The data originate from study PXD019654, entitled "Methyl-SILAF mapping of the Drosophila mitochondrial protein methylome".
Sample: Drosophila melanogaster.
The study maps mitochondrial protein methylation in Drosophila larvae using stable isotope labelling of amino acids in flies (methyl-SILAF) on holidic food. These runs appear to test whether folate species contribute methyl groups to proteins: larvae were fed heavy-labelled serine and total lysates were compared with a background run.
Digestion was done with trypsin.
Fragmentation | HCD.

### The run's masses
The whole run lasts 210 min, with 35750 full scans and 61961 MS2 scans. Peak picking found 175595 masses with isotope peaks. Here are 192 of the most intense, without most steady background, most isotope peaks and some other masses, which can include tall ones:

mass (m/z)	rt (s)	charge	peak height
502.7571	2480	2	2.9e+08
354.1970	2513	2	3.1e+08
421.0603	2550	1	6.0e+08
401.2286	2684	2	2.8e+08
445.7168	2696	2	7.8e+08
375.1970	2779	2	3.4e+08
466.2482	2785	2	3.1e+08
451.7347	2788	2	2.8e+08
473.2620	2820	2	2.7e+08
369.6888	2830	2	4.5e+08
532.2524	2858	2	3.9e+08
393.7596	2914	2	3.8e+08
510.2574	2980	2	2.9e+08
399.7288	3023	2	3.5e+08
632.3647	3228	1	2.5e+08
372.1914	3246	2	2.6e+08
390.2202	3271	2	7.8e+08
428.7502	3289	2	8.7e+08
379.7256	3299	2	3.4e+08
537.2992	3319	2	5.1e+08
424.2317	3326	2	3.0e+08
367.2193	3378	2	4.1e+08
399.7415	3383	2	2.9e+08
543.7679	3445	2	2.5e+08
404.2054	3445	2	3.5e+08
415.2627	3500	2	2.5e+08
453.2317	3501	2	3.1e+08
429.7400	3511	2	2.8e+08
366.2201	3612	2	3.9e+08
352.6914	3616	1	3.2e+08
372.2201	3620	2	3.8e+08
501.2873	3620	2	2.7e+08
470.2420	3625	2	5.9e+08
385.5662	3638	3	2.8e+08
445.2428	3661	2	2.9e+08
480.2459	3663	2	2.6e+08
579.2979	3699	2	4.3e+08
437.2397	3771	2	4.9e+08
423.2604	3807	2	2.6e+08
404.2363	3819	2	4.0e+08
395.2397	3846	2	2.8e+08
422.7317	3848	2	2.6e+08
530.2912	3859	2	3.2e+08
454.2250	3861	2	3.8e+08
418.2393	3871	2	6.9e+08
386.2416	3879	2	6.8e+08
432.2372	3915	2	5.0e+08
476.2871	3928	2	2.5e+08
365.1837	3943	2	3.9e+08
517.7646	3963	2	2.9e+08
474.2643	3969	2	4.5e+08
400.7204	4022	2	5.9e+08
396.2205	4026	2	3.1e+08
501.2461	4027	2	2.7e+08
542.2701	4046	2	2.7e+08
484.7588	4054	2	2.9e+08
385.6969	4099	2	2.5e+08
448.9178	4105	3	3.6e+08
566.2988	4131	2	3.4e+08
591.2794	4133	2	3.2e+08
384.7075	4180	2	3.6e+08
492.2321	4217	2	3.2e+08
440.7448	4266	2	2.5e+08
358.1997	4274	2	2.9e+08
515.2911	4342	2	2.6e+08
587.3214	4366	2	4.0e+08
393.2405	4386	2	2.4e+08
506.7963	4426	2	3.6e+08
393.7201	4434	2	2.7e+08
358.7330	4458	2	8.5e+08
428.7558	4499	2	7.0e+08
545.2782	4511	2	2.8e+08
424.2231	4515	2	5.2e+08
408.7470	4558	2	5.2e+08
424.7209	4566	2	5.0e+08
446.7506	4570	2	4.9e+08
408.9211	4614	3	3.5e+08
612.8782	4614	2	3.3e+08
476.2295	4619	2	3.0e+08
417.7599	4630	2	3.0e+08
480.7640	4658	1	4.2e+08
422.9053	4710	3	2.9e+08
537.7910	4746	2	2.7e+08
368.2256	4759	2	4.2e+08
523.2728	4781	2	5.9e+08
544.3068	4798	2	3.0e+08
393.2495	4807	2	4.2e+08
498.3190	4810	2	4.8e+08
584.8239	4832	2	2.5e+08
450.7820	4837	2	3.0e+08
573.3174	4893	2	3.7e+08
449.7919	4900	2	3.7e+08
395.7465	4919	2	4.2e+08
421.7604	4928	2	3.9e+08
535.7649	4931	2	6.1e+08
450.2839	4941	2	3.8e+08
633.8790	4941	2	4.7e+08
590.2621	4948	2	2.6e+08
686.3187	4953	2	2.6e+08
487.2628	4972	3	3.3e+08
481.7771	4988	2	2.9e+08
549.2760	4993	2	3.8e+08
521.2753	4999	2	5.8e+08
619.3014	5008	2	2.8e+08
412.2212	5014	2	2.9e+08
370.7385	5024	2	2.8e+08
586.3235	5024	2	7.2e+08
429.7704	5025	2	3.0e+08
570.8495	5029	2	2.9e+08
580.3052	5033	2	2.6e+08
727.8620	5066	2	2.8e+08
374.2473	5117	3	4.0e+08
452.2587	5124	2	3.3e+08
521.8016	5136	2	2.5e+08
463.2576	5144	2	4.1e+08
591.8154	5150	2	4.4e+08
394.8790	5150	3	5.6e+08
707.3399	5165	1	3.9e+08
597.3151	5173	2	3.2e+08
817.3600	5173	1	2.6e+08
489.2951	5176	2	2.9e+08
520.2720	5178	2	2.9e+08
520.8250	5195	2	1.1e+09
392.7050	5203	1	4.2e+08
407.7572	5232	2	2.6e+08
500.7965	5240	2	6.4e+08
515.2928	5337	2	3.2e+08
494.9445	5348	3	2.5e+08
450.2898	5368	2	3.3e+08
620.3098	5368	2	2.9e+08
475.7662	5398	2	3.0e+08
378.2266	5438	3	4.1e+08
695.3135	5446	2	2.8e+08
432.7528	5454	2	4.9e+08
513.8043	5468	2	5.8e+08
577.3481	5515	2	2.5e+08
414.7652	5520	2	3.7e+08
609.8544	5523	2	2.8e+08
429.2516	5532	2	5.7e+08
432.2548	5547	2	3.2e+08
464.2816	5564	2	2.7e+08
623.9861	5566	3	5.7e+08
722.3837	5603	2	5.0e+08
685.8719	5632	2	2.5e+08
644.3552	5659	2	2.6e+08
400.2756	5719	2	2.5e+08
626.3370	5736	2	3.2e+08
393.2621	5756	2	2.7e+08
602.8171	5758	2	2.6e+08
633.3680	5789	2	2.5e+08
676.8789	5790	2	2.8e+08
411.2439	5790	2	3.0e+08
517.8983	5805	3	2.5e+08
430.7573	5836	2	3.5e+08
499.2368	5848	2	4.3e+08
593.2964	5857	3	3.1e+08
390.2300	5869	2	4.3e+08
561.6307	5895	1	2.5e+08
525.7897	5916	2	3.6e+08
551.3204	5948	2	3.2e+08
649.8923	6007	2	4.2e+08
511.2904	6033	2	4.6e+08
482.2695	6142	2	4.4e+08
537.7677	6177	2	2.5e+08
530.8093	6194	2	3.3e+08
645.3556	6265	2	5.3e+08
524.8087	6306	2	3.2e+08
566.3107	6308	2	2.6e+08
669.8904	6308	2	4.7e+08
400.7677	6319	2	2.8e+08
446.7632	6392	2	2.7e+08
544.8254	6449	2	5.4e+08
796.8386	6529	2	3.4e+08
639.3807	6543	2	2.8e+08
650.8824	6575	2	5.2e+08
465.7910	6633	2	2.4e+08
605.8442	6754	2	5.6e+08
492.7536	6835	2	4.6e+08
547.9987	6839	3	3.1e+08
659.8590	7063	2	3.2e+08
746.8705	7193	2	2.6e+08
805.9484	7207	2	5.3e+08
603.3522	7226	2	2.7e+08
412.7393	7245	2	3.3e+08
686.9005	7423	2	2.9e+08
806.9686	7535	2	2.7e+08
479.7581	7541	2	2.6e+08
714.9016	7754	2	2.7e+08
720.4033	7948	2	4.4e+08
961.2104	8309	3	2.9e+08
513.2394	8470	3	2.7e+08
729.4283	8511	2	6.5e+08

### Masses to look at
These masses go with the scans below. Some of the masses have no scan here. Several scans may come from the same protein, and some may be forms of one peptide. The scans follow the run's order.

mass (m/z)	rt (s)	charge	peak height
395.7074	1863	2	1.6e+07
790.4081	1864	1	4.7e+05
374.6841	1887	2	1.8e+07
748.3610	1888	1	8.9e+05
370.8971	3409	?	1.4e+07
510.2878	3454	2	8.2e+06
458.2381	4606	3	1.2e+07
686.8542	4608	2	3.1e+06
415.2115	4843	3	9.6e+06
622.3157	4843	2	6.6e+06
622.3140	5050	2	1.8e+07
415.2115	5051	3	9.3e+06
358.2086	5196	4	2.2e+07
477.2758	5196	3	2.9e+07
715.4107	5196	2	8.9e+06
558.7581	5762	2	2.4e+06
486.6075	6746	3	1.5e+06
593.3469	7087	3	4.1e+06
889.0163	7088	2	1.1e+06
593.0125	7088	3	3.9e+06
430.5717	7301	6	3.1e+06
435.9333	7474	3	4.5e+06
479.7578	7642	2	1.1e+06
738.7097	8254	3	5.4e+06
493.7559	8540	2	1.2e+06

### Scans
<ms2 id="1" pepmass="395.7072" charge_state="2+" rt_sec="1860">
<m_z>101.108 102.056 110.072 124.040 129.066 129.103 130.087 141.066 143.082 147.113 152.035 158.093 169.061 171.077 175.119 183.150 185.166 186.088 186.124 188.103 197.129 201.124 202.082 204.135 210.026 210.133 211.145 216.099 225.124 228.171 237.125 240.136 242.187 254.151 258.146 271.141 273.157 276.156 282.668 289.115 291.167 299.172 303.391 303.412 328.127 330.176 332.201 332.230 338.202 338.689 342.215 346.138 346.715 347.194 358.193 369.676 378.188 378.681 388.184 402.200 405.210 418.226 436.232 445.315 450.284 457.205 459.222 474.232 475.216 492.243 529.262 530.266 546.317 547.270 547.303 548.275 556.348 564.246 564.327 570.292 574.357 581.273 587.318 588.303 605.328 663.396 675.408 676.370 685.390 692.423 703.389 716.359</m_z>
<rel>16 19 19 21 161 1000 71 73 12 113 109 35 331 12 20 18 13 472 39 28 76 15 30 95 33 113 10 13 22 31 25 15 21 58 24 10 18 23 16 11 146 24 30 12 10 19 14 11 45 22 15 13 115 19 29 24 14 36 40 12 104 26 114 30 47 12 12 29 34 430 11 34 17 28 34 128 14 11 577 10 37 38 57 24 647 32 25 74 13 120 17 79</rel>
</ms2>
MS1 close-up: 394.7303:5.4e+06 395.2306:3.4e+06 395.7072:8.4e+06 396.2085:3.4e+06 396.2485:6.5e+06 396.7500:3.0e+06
Peak labels: 147.113 y1 +K, 204.135 y2 +G, 291.167 y3 +S, 405.210 y4 +N, 492.243 y5 +S, 605.328 y6 +L, 186.088 b2 +GQ, 299.172 b3 +L, 129.103 y1-H2O, 130.087 y1-NH3, 186.124 y2-H2O, 273.157 y3-H2O, 388.184 y4-NH3, 474.232 y5-H2O, 475.216 y5-NH3, 587.318 y6-H2O, 588.303 y6-NH3, 716.359 y7-NH3, 358.193 y7-H2O^2, 169.061 b2-NH3, 158.093 a2, 201.124 int(LS), 202.082 int(SN), 289.115 int(SNS), 346.138 int(SNSG), 402.200 int(LSNS), 101.108 immonium K
Ranking:
#1 GQLSNSGK - 99%
From: Citrate transport protein (sea, Q7KSQ0)

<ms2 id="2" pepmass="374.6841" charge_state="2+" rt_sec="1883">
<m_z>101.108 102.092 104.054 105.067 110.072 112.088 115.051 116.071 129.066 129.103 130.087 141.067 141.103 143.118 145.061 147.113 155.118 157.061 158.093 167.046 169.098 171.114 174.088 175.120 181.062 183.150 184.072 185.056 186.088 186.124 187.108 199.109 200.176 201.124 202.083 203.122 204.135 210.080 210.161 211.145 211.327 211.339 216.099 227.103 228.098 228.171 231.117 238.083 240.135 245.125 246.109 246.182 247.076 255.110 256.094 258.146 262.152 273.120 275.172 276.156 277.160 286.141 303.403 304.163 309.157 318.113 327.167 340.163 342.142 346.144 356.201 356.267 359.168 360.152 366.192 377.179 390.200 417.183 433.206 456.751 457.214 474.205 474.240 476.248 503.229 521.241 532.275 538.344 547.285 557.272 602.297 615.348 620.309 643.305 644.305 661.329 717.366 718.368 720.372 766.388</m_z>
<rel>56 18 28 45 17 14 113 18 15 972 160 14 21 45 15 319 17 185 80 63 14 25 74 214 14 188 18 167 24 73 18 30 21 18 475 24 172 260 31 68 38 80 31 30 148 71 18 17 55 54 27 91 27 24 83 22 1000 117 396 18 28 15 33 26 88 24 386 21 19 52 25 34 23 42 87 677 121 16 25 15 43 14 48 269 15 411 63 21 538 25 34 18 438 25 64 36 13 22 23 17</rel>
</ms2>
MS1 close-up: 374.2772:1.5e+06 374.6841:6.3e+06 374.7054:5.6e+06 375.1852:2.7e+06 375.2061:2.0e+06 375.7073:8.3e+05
Peak labels: 175.120 y1 +R, 262.152 y2 +S, 377.179 y3 +D, 476.248 y4 +V, 547.285 y5 +A, 661.329 y6 +N, 202.083 b2 +SN, 273.120 b3 +A, 158.093 y1-NH3, 359.168 y3-H2O, 360.152 y3-NH3, 644.305 y6-NH3, 184.072 b2-H2O, 185.056 b2-NH3, 255.110 b3-H2O, 256.094 b3-NH3, 174.088 a2, 245.125 a3, 286.141 int(AVD), 112.088 immonium R-NH3
Ranking:
#1 SNAVDSR - 99%
From: Citrate transport protein (sea, Q7KSQ0)
Looks chimeric with: KVMDAGK, charge 2, m/z 374.71; its peaks: 147.113 y1, 204.135 y2, 228.171 b2, 275.172 y3, 390.200 y4, 474.240 b4, 521.241 y5, 602.297 b6, 620.309 y6

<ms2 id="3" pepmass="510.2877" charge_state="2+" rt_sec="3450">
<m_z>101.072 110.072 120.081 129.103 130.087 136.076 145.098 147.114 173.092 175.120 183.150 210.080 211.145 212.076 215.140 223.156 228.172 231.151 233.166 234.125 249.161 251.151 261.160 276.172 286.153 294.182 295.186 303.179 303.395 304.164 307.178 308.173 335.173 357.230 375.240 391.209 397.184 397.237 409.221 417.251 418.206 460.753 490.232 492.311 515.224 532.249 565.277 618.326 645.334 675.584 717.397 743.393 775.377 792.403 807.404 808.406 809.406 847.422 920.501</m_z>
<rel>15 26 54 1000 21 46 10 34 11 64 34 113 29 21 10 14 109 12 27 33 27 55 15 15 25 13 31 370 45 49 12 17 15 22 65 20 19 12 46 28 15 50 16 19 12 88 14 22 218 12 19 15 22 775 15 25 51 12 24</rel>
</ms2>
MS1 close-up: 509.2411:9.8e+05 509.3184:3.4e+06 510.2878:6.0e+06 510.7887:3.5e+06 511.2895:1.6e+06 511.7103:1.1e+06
Peak labels: 175.120 y1 +R, 303.179 y2 +Q, 418.206 y3 +D, 532.249 y4 +N, 645.334 y5 +I, 792.403 y6 +F, 920.501 y7 +K, 460.753 y7^2, 228.172 b2 +VK, 375.240 b3 +F, 717.397 b6 +IND, 286.153 y2-NH3, 515.224 y4-NH3, 775.377 y6-NH3, 211.145 b2-NH3, 357.230 b3-H2O, 233.166 int(FI-CO), 261.160 int(FI), 276.172 int(KF), 490.232 int(FIND), 101.072 immonium Q, 120.081 immonium F
Ranking:
#1 VKFINDQR - 99%
From: Citrate transport protein (sea, Q7KSQ0)

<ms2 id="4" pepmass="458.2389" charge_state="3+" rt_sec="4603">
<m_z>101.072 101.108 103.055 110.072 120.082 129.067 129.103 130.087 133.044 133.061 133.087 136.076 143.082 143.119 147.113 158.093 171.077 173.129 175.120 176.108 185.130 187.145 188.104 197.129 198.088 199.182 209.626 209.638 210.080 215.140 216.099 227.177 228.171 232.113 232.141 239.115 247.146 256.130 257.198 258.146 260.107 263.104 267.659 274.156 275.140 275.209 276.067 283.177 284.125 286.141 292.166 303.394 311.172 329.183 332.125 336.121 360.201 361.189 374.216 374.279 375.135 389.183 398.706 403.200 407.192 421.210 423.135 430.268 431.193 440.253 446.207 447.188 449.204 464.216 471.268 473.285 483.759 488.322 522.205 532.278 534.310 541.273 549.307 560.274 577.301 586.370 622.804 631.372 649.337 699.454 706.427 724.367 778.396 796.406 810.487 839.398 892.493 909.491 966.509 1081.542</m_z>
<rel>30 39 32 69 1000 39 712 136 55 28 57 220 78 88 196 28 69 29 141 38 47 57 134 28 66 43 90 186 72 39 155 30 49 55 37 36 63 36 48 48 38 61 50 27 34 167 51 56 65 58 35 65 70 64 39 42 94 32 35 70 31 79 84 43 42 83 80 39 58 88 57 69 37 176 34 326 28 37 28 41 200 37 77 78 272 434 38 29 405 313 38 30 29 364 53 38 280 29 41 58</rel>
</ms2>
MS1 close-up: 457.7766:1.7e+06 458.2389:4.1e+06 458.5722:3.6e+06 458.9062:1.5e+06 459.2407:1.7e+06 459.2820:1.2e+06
Peak labels: 147.113 y1 +K, 275.209 y2 +K, 374.279 y3 +V, 534.310 y4 +C[+57.0215], 267.659 y4^2, 649.337 y5 +D, 796.406 y6 +F, 398.706 y6^2, 909.491 y7 +I, 966.509 y8 +G, 483.759 y8^2, 1081.542 y9 +N[+0.9840], 541.273 y9^2, 622.804 y10^2 +Y, 292.166 b2 +KY, 407.192 b3 +N[+0.9840], 464.216 b4 +G, 577.301 b5 +I, 724.367 b6 +F, 839.398 b7 +D, 129.103 y1-H2O, 130.087 y1-NH3, 257.198 y2-H2O, 778.396 y6-H2O, 274.156 b2-H2O, 275.140 b2-NH3, 389.183 b3-H2O, 446.207 b4-H2O, 447.188 b4-NH3, 560.274 b5-NH3, 101.108 a1, 549.307 a5, 228.171 int(VK), 232.113 int(C[+57.0215]V-CO), 260.107 int(C[+57.0215]V), 263.104 int(FD), 276.067 int(DC[+57.0215]), 286.141 int(N[+0.9840]GI), 336.121 int(YN[+0.9840]G), 375.135 int(DC[+57.0215]V), 423.135 int(FDC[+57.0215]), 449.204 int(YN[+0.9840]GI), 522.205 int(FDC[+57.0215]V), 120.082 immonium F, 133.044 immonium C(cam), 136.076 immonium Y
Ranking:
#1 KYN[+0.9840]GIFDC[+57.0215]VKK - 99%
From: Citrate transport protein (sea, Q7KSQ0)

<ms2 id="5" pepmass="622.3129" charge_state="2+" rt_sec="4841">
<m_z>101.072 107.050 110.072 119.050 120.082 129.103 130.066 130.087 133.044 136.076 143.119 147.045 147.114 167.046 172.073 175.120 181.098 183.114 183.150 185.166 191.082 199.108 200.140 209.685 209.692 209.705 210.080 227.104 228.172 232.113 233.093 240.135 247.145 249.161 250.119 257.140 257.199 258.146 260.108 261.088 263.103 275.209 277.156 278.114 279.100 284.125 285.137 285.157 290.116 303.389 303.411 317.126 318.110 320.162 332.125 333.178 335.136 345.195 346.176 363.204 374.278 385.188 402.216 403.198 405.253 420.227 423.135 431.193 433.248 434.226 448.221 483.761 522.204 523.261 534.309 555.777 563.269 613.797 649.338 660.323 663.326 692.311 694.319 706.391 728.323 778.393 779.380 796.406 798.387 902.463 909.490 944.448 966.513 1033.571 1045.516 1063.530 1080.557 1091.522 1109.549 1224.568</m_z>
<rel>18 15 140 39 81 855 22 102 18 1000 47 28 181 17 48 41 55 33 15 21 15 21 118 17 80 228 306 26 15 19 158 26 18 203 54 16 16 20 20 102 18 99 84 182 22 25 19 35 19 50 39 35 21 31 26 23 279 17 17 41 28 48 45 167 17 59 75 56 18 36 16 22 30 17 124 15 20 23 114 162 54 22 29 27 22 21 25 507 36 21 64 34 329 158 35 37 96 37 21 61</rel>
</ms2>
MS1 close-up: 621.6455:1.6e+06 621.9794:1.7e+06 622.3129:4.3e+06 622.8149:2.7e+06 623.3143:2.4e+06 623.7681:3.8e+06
Compared with scan 4, this peptide measures about 129.08 Da lighter. Shared peaks include that scan's y2, y3, y4, y5, y6, y7, y8 and y8^2. Shifted by that mass: scan 4's b3 to 278.114 (b2 here), b4 to 335.136 (b3 here), b5 to 448.221 (b4 here).
Peak labels: 147.114 y1 +K, 275.209 y2 +K, 374.278 y3 +V, 534.309 y4 +C[+57.0215], 649.338 y5 +D, 796.406 y6 +F, 909.490 y7 +I, 966.513 y8 +G, 483.761 y8^2, 1080.557 y9 +N, 278.114 b2 +YN, 335.136 b3 +G, 448.221 b4 +I, 129.103 y1-H2O, 130.087 y1-NH3, 257.199 y2-H2O, 778.393 y6-H2O, 779.380 y6-NH3, 1063.530 y9-NH3, 260.108 b2-H2O, 261.088 b2-NH3, 317.126 b3-H2O, 318.110 b3-NH3, 431.193 b4-NH3, 692.311 b6-H2O, 250.119 a2, 420.227 a4, 613.797 prec-NH3^2, 172.073 int(NG), 228.172 int(VK), 263.103 int(FD), 285.157 int(NGI), 423.135 int(FDC[+57.0215]), 522.204 int(FDC[+57.0215]V), 120.082 immonium F, 133.044 immonium C(cam), 136.076 immonium Y
Ranking:
#1 YNGIFDC[+57.0215]VKK - 99%
From: Citrate transport protein (sea, Q7KSQ0)

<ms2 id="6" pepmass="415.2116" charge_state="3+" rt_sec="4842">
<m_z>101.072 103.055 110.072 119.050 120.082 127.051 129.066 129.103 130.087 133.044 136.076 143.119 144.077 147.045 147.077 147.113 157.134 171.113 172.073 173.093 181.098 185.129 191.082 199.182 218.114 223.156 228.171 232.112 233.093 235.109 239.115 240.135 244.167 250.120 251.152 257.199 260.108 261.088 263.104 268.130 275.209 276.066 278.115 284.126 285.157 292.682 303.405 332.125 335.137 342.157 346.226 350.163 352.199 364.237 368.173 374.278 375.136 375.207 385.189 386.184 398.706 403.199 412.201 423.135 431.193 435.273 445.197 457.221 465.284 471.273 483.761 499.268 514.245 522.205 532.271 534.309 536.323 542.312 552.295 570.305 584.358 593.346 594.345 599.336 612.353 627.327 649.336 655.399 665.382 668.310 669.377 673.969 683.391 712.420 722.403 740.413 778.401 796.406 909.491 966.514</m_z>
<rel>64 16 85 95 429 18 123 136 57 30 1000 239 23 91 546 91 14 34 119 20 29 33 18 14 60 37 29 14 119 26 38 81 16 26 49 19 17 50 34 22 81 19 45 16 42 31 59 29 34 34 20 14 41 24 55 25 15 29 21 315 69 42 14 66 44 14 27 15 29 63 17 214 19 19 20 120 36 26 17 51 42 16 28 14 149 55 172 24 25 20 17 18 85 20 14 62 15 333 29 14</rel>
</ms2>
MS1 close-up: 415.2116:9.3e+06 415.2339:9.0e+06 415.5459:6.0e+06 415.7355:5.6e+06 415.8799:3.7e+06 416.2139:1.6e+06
The same neutral mass as scan 5, in a different charge state and at about the same time. Shared peaks include that scan's y2, y3, y4, y5, y6, y7, y8 and y8^2.
Peak labels: 147.113 y1 +K, 275.209 y2 +K, 374.278 y3 +V, 534.309 y4 +C[+57.0215], 649.336 y5 +D, 796.406 y6 +F, 398.706 y6^2, 909.491 y7 +I, 966.514 y8 +G, 483.761 y8^2, 278.115 b2 +YN, 335.137 b3 +G, 129.103 y1-H2O, 130.087 y1-NH3, 257.199 y2-H2O, 778.401 y6-H2O, 532.271 y9-NH3^2, 261.088 b2-NH3, 431.193 b4-NH3, 250.120 a2, 285.157 int(NGI), 375.136 int(DC[+57.0215]V), 423.135 int(FDC[+57.0215]), 522.205 int(FDC[+57.0215]V), 120.082 immonium F, 133.044 immonium C(cam), 136.076 immonium Y
Ranking:
#1 YNGIFDC[+57.0215]VKK - 99%
From: Citrate transport protein (sea, Q7KSQ0)

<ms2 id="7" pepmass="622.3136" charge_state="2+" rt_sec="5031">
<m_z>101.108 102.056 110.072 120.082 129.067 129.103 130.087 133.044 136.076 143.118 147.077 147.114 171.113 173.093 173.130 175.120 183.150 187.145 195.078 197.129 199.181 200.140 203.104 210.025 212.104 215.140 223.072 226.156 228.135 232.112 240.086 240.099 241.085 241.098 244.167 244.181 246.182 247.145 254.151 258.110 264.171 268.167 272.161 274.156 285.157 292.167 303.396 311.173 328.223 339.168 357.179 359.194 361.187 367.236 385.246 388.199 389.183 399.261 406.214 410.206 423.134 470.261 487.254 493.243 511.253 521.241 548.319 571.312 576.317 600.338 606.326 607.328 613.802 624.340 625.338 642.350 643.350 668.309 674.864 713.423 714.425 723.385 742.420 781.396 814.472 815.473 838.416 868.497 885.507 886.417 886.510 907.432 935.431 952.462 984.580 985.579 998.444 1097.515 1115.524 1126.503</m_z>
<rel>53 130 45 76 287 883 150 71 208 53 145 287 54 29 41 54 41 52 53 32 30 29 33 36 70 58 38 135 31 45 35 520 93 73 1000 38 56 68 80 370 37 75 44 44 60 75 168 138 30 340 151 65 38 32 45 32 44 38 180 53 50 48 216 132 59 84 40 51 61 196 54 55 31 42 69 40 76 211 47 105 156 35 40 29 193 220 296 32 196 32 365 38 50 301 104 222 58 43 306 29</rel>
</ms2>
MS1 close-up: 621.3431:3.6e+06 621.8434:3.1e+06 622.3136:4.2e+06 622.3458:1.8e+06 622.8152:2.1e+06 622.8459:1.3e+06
Against scan 4, the neutral mass is about 129.08 Da lighter. Recurring here: that scan's b2 and y1. Moved by the same mass: scan 4's y9 to 952.462 (y8 here).
Peak labels: 147.114 y1 +K, 246.182 y2 +V, 521.241 y4 +DC[+57.0215], 668.309 y5 +F, 781.396 y6 +I, 952.462 y8 +NG, 1115.524 y9 +Y, 292.167 b2 +KY, 406.214 b3 +N, 576.317 b5 +GI, 723.385 b6 +F, 838.416 b7 +D, 998.444 b8 +C[+57.0215], 1097.515 b9 +V, 129.103 y1-H2O, 130.087 y1-NH3, 935.431 y8-NH3, 274.156 b2-H2O, 388.199 b3-H2O, 389.183 b3-NH3, 101.108 a1, 264.171 a2, 548.319 a5, 613.802 prec-NH3^2, 285.157 int(NGI), 423.134 int(FDC[+57.0215]), 120.082 immonium F, 133.044 immonium C(cam), 136.076 immonium Y
Ranking:
#1 KYNGIFDC[+57.0215]VK - 99%
From: Citrate transport protein (sea, Q7KSQ0)
Looks chimeric with: EQVATLIGADPK, charge 2, m/z 621.34; its peaks: 244.167 y2, 258.110 b2, 357.179 b3, 359.194 y3, 487.254 y5, 600.338 y6, 642.350 b6, 713.423 y7, 814.472 y8, 885.507 y9, 984.580 y10

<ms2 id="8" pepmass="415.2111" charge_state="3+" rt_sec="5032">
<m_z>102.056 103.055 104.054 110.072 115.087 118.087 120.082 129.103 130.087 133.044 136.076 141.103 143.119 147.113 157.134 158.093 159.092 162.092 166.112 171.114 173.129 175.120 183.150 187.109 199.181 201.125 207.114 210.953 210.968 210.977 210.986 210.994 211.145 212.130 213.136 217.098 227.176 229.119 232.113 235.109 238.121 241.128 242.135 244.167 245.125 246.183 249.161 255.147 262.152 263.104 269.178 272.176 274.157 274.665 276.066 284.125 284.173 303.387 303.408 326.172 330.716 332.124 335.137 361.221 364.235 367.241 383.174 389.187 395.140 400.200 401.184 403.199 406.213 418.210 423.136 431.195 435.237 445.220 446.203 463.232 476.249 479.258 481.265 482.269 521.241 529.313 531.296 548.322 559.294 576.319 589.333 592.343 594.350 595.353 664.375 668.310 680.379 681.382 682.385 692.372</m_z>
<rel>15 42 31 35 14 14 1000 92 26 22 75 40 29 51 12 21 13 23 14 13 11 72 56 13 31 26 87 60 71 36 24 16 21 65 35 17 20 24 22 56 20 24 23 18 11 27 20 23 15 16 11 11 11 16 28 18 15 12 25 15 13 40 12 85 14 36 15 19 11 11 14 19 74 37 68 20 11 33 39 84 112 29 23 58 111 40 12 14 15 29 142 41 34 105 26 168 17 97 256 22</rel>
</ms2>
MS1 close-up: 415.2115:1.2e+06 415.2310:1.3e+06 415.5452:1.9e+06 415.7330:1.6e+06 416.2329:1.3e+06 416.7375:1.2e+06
The same neutral mass as scan 7, in a different charge state and at about the same time. Shared peaks include that scan's b3, b5, y1, y2, y4 and y5.
Peak labels: 147.113 y1 +K, 246.183 y2 +V, 521.241 y4 +DC[+57.0215], 668.310 y5 +F, 406.213 b3 +KYN, 463.232 b4 +G, 576.319 b5 +I, 129.103 y1-H2O, 130.087 y1-NH3, 274.157 b2-H2O, 389.187 b3-NH3, 445.220 b4-H2O, 446.203 b4-NH3, 559.294 b5-NH3, 435.237 a4, 548.322 a5, 335.137 int(YNG), 423.136 int(FDC[+57.0215]), 120.082 immonium F, 133.044 immonium C(cam), 136.076 immonium Y
Ranking:
#1 KYNGIFDC[+57.0215]VK - 99%
From: Citrate transport protein (sea, Q7KSQ0)

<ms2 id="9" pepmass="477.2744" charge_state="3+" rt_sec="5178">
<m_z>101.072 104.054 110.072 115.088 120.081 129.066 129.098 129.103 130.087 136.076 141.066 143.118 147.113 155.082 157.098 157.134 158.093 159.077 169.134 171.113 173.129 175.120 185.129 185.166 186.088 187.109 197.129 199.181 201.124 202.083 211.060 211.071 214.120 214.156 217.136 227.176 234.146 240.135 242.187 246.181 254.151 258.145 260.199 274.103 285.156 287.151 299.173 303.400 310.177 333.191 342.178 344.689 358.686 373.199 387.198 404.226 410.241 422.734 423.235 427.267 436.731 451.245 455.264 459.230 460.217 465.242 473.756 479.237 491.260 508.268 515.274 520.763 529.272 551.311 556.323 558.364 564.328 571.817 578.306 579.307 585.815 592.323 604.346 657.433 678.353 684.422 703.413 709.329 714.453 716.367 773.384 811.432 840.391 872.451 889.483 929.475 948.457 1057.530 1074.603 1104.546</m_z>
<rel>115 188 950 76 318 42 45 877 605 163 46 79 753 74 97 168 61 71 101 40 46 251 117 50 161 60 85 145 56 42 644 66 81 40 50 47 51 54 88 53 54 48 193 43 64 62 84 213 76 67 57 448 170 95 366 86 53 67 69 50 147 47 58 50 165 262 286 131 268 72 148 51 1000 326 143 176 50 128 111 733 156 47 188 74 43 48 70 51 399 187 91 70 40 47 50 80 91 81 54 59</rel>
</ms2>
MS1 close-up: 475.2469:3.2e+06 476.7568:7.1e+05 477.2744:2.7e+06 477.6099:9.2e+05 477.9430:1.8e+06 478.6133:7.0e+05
Peak labels: 147.113 y1 +K, 260.199 y2 +I, 558.364 y5 +GQI, 657.433 y6 +V, 714.453 y7 +G, 508.268 b4, 579.307 b5 +A, 716.367 b6 +H, 358.686 b6^2, 773.384 b7 +G, 387.198 b7^2, 872.451 b8 +V, 436.731 b8^2, 929.475 b9 +G, 465.242 b9^2, 1057.530 b10 +Q, 529.272 b10^2, 585.815 b11^2 +I, 129.103 y1-H2O, 130.087 y1-NH3, 242.187 y2-H2O, 287.151 b2-NH3, 520.763 b10-NH3^2, 551.311 a5, 157.098 int(GV), 158.093 int(GQ-CO), 186.088 int(GQ), 199.181 int(II-CO), 214.120 int(GVG), 227.176 int(II), 285.156 int(VGQ), 299.173 int(GQI), 342.178 int(GVGQ), 101.072 immonium Q, 110.072 immonium H, 120.081 immonium F
Ranking:
#1 FRGFAHGVGQIIK - 99%
From: Citrate transport protein (sea, Q7KSQ0)

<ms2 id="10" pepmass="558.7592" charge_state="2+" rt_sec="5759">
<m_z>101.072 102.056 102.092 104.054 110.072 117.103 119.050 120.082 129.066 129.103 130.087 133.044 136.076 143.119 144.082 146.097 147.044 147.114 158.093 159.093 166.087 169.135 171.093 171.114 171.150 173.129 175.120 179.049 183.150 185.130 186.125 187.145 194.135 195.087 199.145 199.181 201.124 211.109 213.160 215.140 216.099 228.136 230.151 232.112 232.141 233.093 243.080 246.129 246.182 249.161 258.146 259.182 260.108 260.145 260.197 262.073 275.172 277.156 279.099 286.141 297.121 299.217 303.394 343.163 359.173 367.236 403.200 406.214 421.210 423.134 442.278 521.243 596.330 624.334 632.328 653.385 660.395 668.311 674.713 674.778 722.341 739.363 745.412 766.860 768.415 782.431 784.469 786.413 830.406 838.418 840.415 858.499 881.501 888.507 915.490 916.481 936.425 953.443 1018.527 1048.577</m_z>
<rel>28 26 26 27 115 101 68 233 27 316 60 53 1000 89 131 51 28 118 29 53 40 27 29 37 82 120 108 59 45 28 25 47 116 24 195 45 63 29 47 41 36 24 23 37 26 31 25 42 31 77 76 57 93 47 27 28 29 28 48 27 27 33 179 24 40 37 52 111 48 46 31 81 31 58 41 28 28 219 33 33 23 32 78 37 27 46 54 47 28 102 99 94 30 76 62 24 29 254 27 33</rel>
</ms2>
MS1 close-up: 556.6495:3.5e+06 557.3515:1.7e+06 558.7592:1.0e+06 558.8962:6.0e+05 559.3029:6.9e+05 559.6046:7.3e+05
Against scan 8, this peptide measures about 127.11 Da lighter. Recurring here: that scan's y1, y2, y4 and y5. Moved by the same mass: that scan's b3 to 279.099 (b2 here).
Peak labels: 147.114 y1 +K, 246.182 y2 +V, 406.214 y3 +C[+57.0215], 521.243 y4 +D, 668.311 y5 +F, 838.418 y7 +GI, 953.443 y8 +N[+0.9840], 279.099 b2 +YN[+0.9840], 129.103 y1-H2O, 130.087 y1-NH3, 936.425 y8-NH3, 262.073 b2-NH3, 286.141 int(N[+0.9840]GI), 423.134 int(FDC[+57.0215]), 120.082 immonium F, 133.044 immonium C(cam), 136.076 immonium Y
Ranking:
#1 YN[+0.9840]GIFDC[+57.0215]VK - 99%
From: Citrate transport protein (sea, Q7KSQ0)

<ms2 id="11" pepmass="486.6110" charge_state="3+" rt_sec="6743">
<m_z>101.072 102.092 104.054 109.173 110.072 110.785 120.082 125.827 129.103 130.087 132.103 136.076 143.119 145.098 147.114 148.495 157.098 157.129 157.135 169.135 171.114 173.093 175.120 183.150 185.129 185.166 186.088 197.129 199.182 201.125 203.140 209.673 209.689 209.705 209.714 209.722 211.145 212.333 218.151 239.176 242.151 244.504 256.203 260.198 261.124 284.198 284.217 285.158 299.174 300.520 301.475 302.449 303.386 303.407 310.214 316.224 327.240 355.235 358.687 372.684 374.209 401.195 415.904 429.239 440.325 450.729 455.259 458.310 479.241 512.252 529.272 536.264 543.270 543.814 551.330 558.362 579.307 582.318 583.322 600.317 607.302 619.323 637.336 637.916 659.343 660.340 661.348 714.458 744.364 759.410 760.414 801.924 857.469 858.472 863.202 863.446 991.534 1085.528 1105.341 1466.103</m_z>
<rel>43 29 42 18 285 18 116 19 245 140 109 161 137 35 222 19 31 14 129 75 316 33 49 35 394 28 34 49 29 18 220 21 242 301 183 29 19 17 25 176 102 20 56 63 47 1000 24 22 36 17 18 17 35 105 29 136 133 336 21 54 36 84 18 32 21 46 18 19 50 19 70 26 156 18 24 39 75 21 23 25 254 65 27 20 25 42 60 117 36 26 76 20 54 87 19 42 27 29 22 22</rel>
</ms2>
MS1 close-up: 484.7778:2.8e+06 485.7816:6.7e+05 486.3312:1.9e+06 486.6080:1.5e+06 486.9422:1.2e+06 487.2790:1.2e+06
Compared with scan 9, this peptide measures about 28.01 Da heavier. Recurring here: scan 9's y1, y2, y5 and y7. Shifted by that mass, divided by the ion's charge: that scan's b5 to 607.302, b6 to 744.364, b6^2 to 372.684, b7^2 to 401.195, b8^2 to 450.729.
Peak labels: 147.114 y1 +K, 260.198 y2 +I, 558.362 y5 +GQI, 714.458 y7 +GV, 536.264 b4, 607.302 b5 +A, 744.364 b6 +H, 372.684 b6^2, 401.195 b7^2 +G, 450.729 b8^2 +V, 479.241 b9^2 +G, 1085.528 b10 +Q, 543.270 b10^2, 129.103 y1-H2O, 130.087 y1-NH3, 579.307 a5, 285.158 int(VGQ), 299.174 int(GQI), 355.235 int(QII), 101.072 immonium Q, 110.072 immonium H, 120.082 immonium F
Ranking:
#1 [+27.9949]-FRGFAHGVGQIIK - 60%
From: Citrate transport protein (sea, Q7KSQ0), if the peptide is right

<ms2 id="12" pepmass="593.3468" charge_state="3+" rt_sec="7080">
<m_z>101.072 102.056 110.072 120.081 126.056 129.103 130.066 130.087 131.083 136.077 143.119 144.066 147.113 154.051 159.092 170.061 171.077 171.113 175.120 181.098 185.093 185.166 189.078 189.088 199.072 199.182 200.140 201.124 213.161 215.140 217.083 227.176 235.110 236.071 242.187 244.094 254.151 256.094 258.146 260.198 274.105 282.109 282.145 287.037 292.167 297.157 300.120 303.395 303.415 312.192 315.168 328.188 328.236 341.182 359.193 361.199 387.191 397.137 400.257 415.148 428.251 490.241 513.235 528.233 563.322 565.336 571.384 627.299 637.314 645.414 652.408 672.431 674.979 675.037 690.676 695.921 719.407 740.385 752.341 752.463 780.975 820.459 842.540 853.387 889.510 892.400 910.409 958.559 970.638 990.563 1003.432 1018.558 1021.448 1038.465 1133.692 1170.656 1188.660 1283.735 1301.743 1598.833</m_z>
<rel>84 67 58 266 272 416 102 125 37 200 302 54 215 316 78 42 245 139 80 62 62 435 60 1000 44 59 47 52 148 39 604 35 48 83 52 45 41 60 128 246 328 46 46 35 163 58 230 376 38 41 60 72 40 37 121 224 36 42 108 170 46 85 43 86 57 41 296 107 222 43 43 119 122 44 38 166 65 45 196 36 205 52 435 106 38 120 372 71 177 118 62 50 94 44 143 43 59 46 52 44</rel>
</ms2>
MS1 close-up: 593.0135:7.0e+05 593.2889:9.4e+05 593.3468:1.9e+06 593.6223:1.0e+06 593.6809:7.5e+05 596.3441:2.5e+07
Peak labels: 147.113 y1 +K, 260.198 y2 +L, 571.384 y5 +PTI, 672.431 y6 +T, 842.540 y8 +GL, 970.638 y9 +K, 1133.692 y10 +Y, 652.408 y12^2 +GI, 695.921 y13^2 +S, 752.463 y14^2 +I, 780.975 y15^2 +G, 217.083 b2 +SE, 274.105 b3 +G, 387.191 b4 +I, 129.103 y1-H2O, 130.087 y1-NH3, 242.187 y2-H2O, 199.072 b2-H2O, 256.094 b3-H2O, 513.235 b6-H2O, 189.088 a2, 359.193 a4, 258.146 int(GIS), 312.192 int(LTP), 315.168 int(GISG), 400.257 int(KGLT), 102.056 immonium E, 136.077 immonium Y
Ranking:
#1 SEGISGIYKGLTPTILK isolated at M+1 - 99%
From: Citrate transport protein (sea, Q7KSQ0)

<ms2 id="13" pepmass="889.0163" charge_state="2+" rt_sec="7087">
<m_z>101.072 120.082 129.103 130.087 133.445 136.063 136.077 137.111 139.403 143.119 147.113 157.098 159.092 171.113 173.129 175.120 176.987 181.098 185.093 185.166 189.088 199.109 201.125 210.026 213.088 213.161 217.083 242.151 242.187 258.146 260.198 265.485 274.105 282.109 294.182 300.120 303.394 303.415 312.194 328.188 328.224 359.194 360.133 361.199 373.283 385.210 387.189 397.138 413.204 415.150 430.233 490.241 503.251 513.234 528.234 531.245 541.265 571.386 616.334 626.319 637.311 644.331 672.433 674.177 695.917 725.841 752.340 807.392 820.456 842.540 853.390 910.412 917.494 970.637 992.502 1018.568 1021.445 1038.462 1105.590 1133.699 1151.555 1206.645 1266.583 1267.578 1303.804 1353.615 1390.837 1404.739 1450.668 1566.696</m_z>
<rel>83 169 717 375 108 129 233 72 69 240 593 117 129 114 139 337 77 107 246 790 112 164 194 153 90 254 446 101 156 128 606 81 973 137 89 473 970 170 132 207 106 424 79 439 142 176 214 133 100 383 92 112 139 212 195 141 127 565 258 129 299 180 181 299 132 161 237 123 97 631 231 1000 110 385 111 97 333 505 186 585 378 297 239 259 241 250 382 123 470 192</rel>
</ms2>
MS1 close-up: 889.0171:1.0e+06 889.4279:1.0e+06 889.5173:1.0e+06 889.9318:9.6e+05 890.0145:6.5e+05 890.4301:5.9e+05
Peak labels: 147.113 y1 +K, 260.198 y2 +L, 373.283 y3 +I, 571.386 y5 +PT, 672.433 y6 +T, 842.540 y8 +GL, 970.637 y9 +K, 1133.699 y10 +Y, 1303.804 y12 +GI, 1390.837 y13 +S, 695.917 y13^2, 217.083 b2 +SE, 274.105 b3 +G, 387.189 b4 +I, 531.245 b6 +SG, 644.331 b7 +I, 807.392 b8 +Y, 992.502 b10 +KG, 1105.590 b11 +L, 1206.645 b12 +T, 1404.739 b14 +PT, 129.103 y1-H2O, 130.087 y1-NH3, 242.187 y2-H2O, 513.234 b6-H2O, 626.319 b7-H2O, 189.088 a2, 359.194 a4, 503.251 a6, 616.334 a7, 258.146 int(GIS), 294.182 int(LTP-H2O), 312.194 int(LTP), 328.224 int(TIL), 136.077 immonium Y
Ranking:
#1 SEGISGIYKGLTPTILK - 99%
From: Citrate transport protein (sea, Q7KSQ0)
Looks chimeric with: LVDPSDLQGTDFEWR, charge 2, m/z 889.43; its peaks: 175.120 y1, 213.161 b2, 328.188 b3, 361.199 y2, 490.241 y3, 637.311 y4, 752.340 y5, 853.390 y6, 910.412 y7, 1038.462 y8, 1151.555 y9, 1266.583 y10, 1353.615 y11, 1450.668 y12

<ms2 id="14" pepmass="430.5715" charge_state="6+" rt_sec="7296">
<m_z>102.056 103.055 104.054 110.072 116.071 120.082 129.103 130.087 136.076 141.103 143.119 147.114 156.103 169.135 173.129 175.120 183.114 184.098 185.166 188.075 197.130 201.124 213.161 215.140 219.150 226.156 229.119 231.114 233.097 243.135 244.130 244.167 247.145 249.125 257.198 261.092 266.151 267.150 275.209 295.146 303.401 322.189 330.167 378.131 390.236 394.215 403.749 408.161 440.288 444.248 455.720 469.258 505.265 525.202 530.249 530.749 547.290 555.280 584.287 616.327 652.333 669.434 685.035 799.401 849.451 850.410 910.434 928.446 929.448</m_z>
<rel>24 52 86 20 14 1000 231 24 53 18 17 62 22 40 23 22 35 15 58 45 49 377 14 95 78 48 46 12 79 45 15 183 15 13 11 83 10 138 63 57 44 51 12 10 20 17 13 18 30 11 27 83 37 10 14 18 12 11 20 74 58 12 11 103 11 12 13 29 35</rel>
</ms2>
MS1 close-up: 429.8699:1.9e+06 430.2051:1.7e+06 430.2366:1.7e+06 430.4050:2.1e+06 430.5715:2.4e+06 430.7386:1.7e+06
Peak labels: 147.114 y1 +K, 244.167 y2 +P, 440.288 y4 +PV, 669.434 y6 +TK, 403.749 y7^2 +H, 547.290 y10^2 +GDD, 295.146 b2 +FF, 394.215 b3 +V, 129.103 y1-H2O, 130.087 y1-NH3, 226.156 y2-H2O, 267.150 a2, 330.167 int(LES), 444.248 int(SLKD), 102.056 immonium E, 110.072 immonium H, 120.082 immonium F, 136.076 immonium Y
Ranking:
#1 FFVLESLKDLYKGDDHTKPVPK isolated at M+2 - 90%
From: Citrate transport protein (sea, Q7KSQ0)

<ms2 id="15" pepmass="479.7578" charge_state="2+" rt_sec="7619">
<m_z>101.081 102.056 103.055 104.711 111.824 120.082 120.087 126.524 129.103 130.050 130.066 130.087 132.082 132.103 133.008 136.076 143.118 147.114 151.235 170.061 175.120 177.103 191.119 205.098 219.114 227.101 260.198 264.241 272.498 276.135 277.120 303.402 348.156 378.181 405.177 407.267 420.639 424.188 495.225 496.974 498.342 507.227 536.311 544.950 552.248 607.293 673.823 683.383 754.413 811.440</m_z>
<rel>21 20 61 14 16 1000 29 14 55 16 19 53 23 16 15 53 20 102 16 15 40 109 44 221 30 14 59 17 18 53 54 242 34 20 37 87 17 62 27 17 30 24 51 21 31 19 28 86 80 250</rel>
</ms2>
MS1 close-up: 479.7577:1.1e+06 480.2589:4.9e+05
Peak labels: 147.114 y1 +K, 260.198 y2 +L, 407.267 y3 +F, 536.311 y4 +E, 683.383 y5 +F, 754.413 y6 +A, 811.440 y7 +G, 205.098 b2 +FG, 276.135 b3 +A, 552.248 b5 +FE, 129.103 y1-H2O, 130.087 y1-NH3, 177.103 a2, 191.119 int(AF-CO), 219.114 int(AF), 277.120 int(FE), 348.156 int(AFE), 405.177 int(GAFE), 424.188 int(FEF), 495.225 int(AFEF), 102.056 immonium E, 120.082 immonium F
Ranking:
#1 FGAFEFLK - 99%
From: Citrate transport protein (sea, Q7KSQ0)

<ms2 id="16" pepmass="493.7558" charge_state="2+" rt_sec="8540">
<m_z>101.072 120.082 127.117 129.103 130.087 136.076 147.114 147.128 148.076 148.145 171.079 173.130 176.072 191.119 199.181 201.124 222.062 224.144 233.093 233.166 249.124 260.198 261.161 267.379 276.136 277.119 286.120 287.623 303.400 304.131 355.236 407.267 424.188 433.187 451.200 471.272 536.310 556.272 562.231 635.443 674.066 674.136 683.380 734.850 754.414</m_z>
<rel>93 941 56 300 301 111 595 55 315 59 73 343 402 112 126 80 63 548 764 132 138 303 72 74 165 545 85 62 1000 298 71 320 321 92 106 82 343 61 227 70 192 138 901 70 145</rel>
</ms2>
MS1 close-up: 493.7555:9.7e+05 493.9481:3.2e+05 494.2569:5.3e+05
Compared with scan 15, this peptide measures about 28.00 Da heavier. Shared peaks include scan 15's y1, y2, y3, y4, y5 and y6. Shifted by that mass: that scan's b2 to 233.093, b3 to 304.131.
Peak labels: 147.114 y1 +K, 260.198 y2 +L, 407.267 y3 +F, 536.310 y4 +E, 683.380 y5 +F, 754.414 y6 +A, 176.072 b1 +[+27.9949]-F, 233.093 b2 +G, 304.131 b3 +A, 451.200 b4 +F, 129.103 y1-H2O, 130.087 y1-NH3, 286.120 b3-H2O, 433.187 b4-H2O, 562.231 b5-H2O, 148.076 a1, 276.136 a3, 233.166 int(FL-CO), 249.124 int(FE-CO), 261.161 int(FL), 277.119 int(FE), 424.188 int(FEF), 120.082 immonium F
Ranking:
#1 [+27.9949]-FGAFEFLK - 90%
From: Citrate transport protein (sea, Q7KSQ0)

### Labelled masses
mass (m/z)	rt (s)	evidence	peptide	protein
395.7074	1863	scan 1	GQLSNSGK	sea
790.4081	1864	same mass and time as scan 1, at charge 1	GQLSNSGK	sea
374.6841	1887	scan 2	SNAVDSR	sea
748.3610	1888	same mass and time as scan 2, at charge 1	SNAVDSR	sea
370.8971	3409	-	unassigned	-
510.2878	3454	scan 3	VKFINDQR	sea
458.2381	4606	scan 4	KYN[+0.9840]GIFDC[+57.0215]VKK	sea
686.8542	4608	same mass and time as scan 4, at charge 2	KYN[+0.9840]GIFDC[+57.0215]VKK	sea
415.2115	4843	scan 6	YNGIFDC[+57.0215]VKK	sea
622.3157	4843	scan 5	YNGIFDC[+57.0215]VKK	sea
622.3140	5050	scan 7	KYNGIFDC[+57.0215]VK	sea
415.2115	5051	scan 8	KYNGIFDC[+57.0215]VK	sea
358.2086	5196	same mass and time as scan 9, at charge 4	FRGFAHGVGQIIK	sea
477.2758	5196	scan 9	FRGFAHGVGQIIK	sea
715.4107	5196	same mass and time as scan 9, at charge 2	FRGFAHGVGQIIK	sea
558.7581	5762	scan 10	YN[+0.9840]GIFDC[+57.0215]VK	sea
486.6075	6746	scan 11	[+27.9949]-FRGFAHGVGQIIK (uncertain)	sea, if the peptide is right
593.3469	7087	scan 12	SEGISGIYKGLTPTILK isolated at M+1	sea
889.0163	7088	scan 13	SEGISGIYKGLTPTILK	sea
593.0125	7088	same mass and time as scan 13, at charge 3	SEGISGIYKGLTPTILK	sea
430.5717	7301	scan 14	FFVLESLKDLYKGDDHTKPVPK isolated at M+2	sea
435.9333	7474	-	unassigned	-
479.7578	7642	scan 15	FGAFEFLK	sea
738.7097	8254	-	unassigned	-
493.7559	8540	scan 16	[+27.9949]-FGAFEFLK	sea

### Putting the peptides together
- Scans 1, 2, 3, 4, 5, 6, 7, 8, 9, 10, 12, 13, 14, 15 and 16: 11 peptides of Citrate transport protein (sea, Q7KSQ0). These scans cover residues 71-81, 110-132, 156-163, 169-198 and 207-228 of its 317 residues. Scan 11 may belong here too.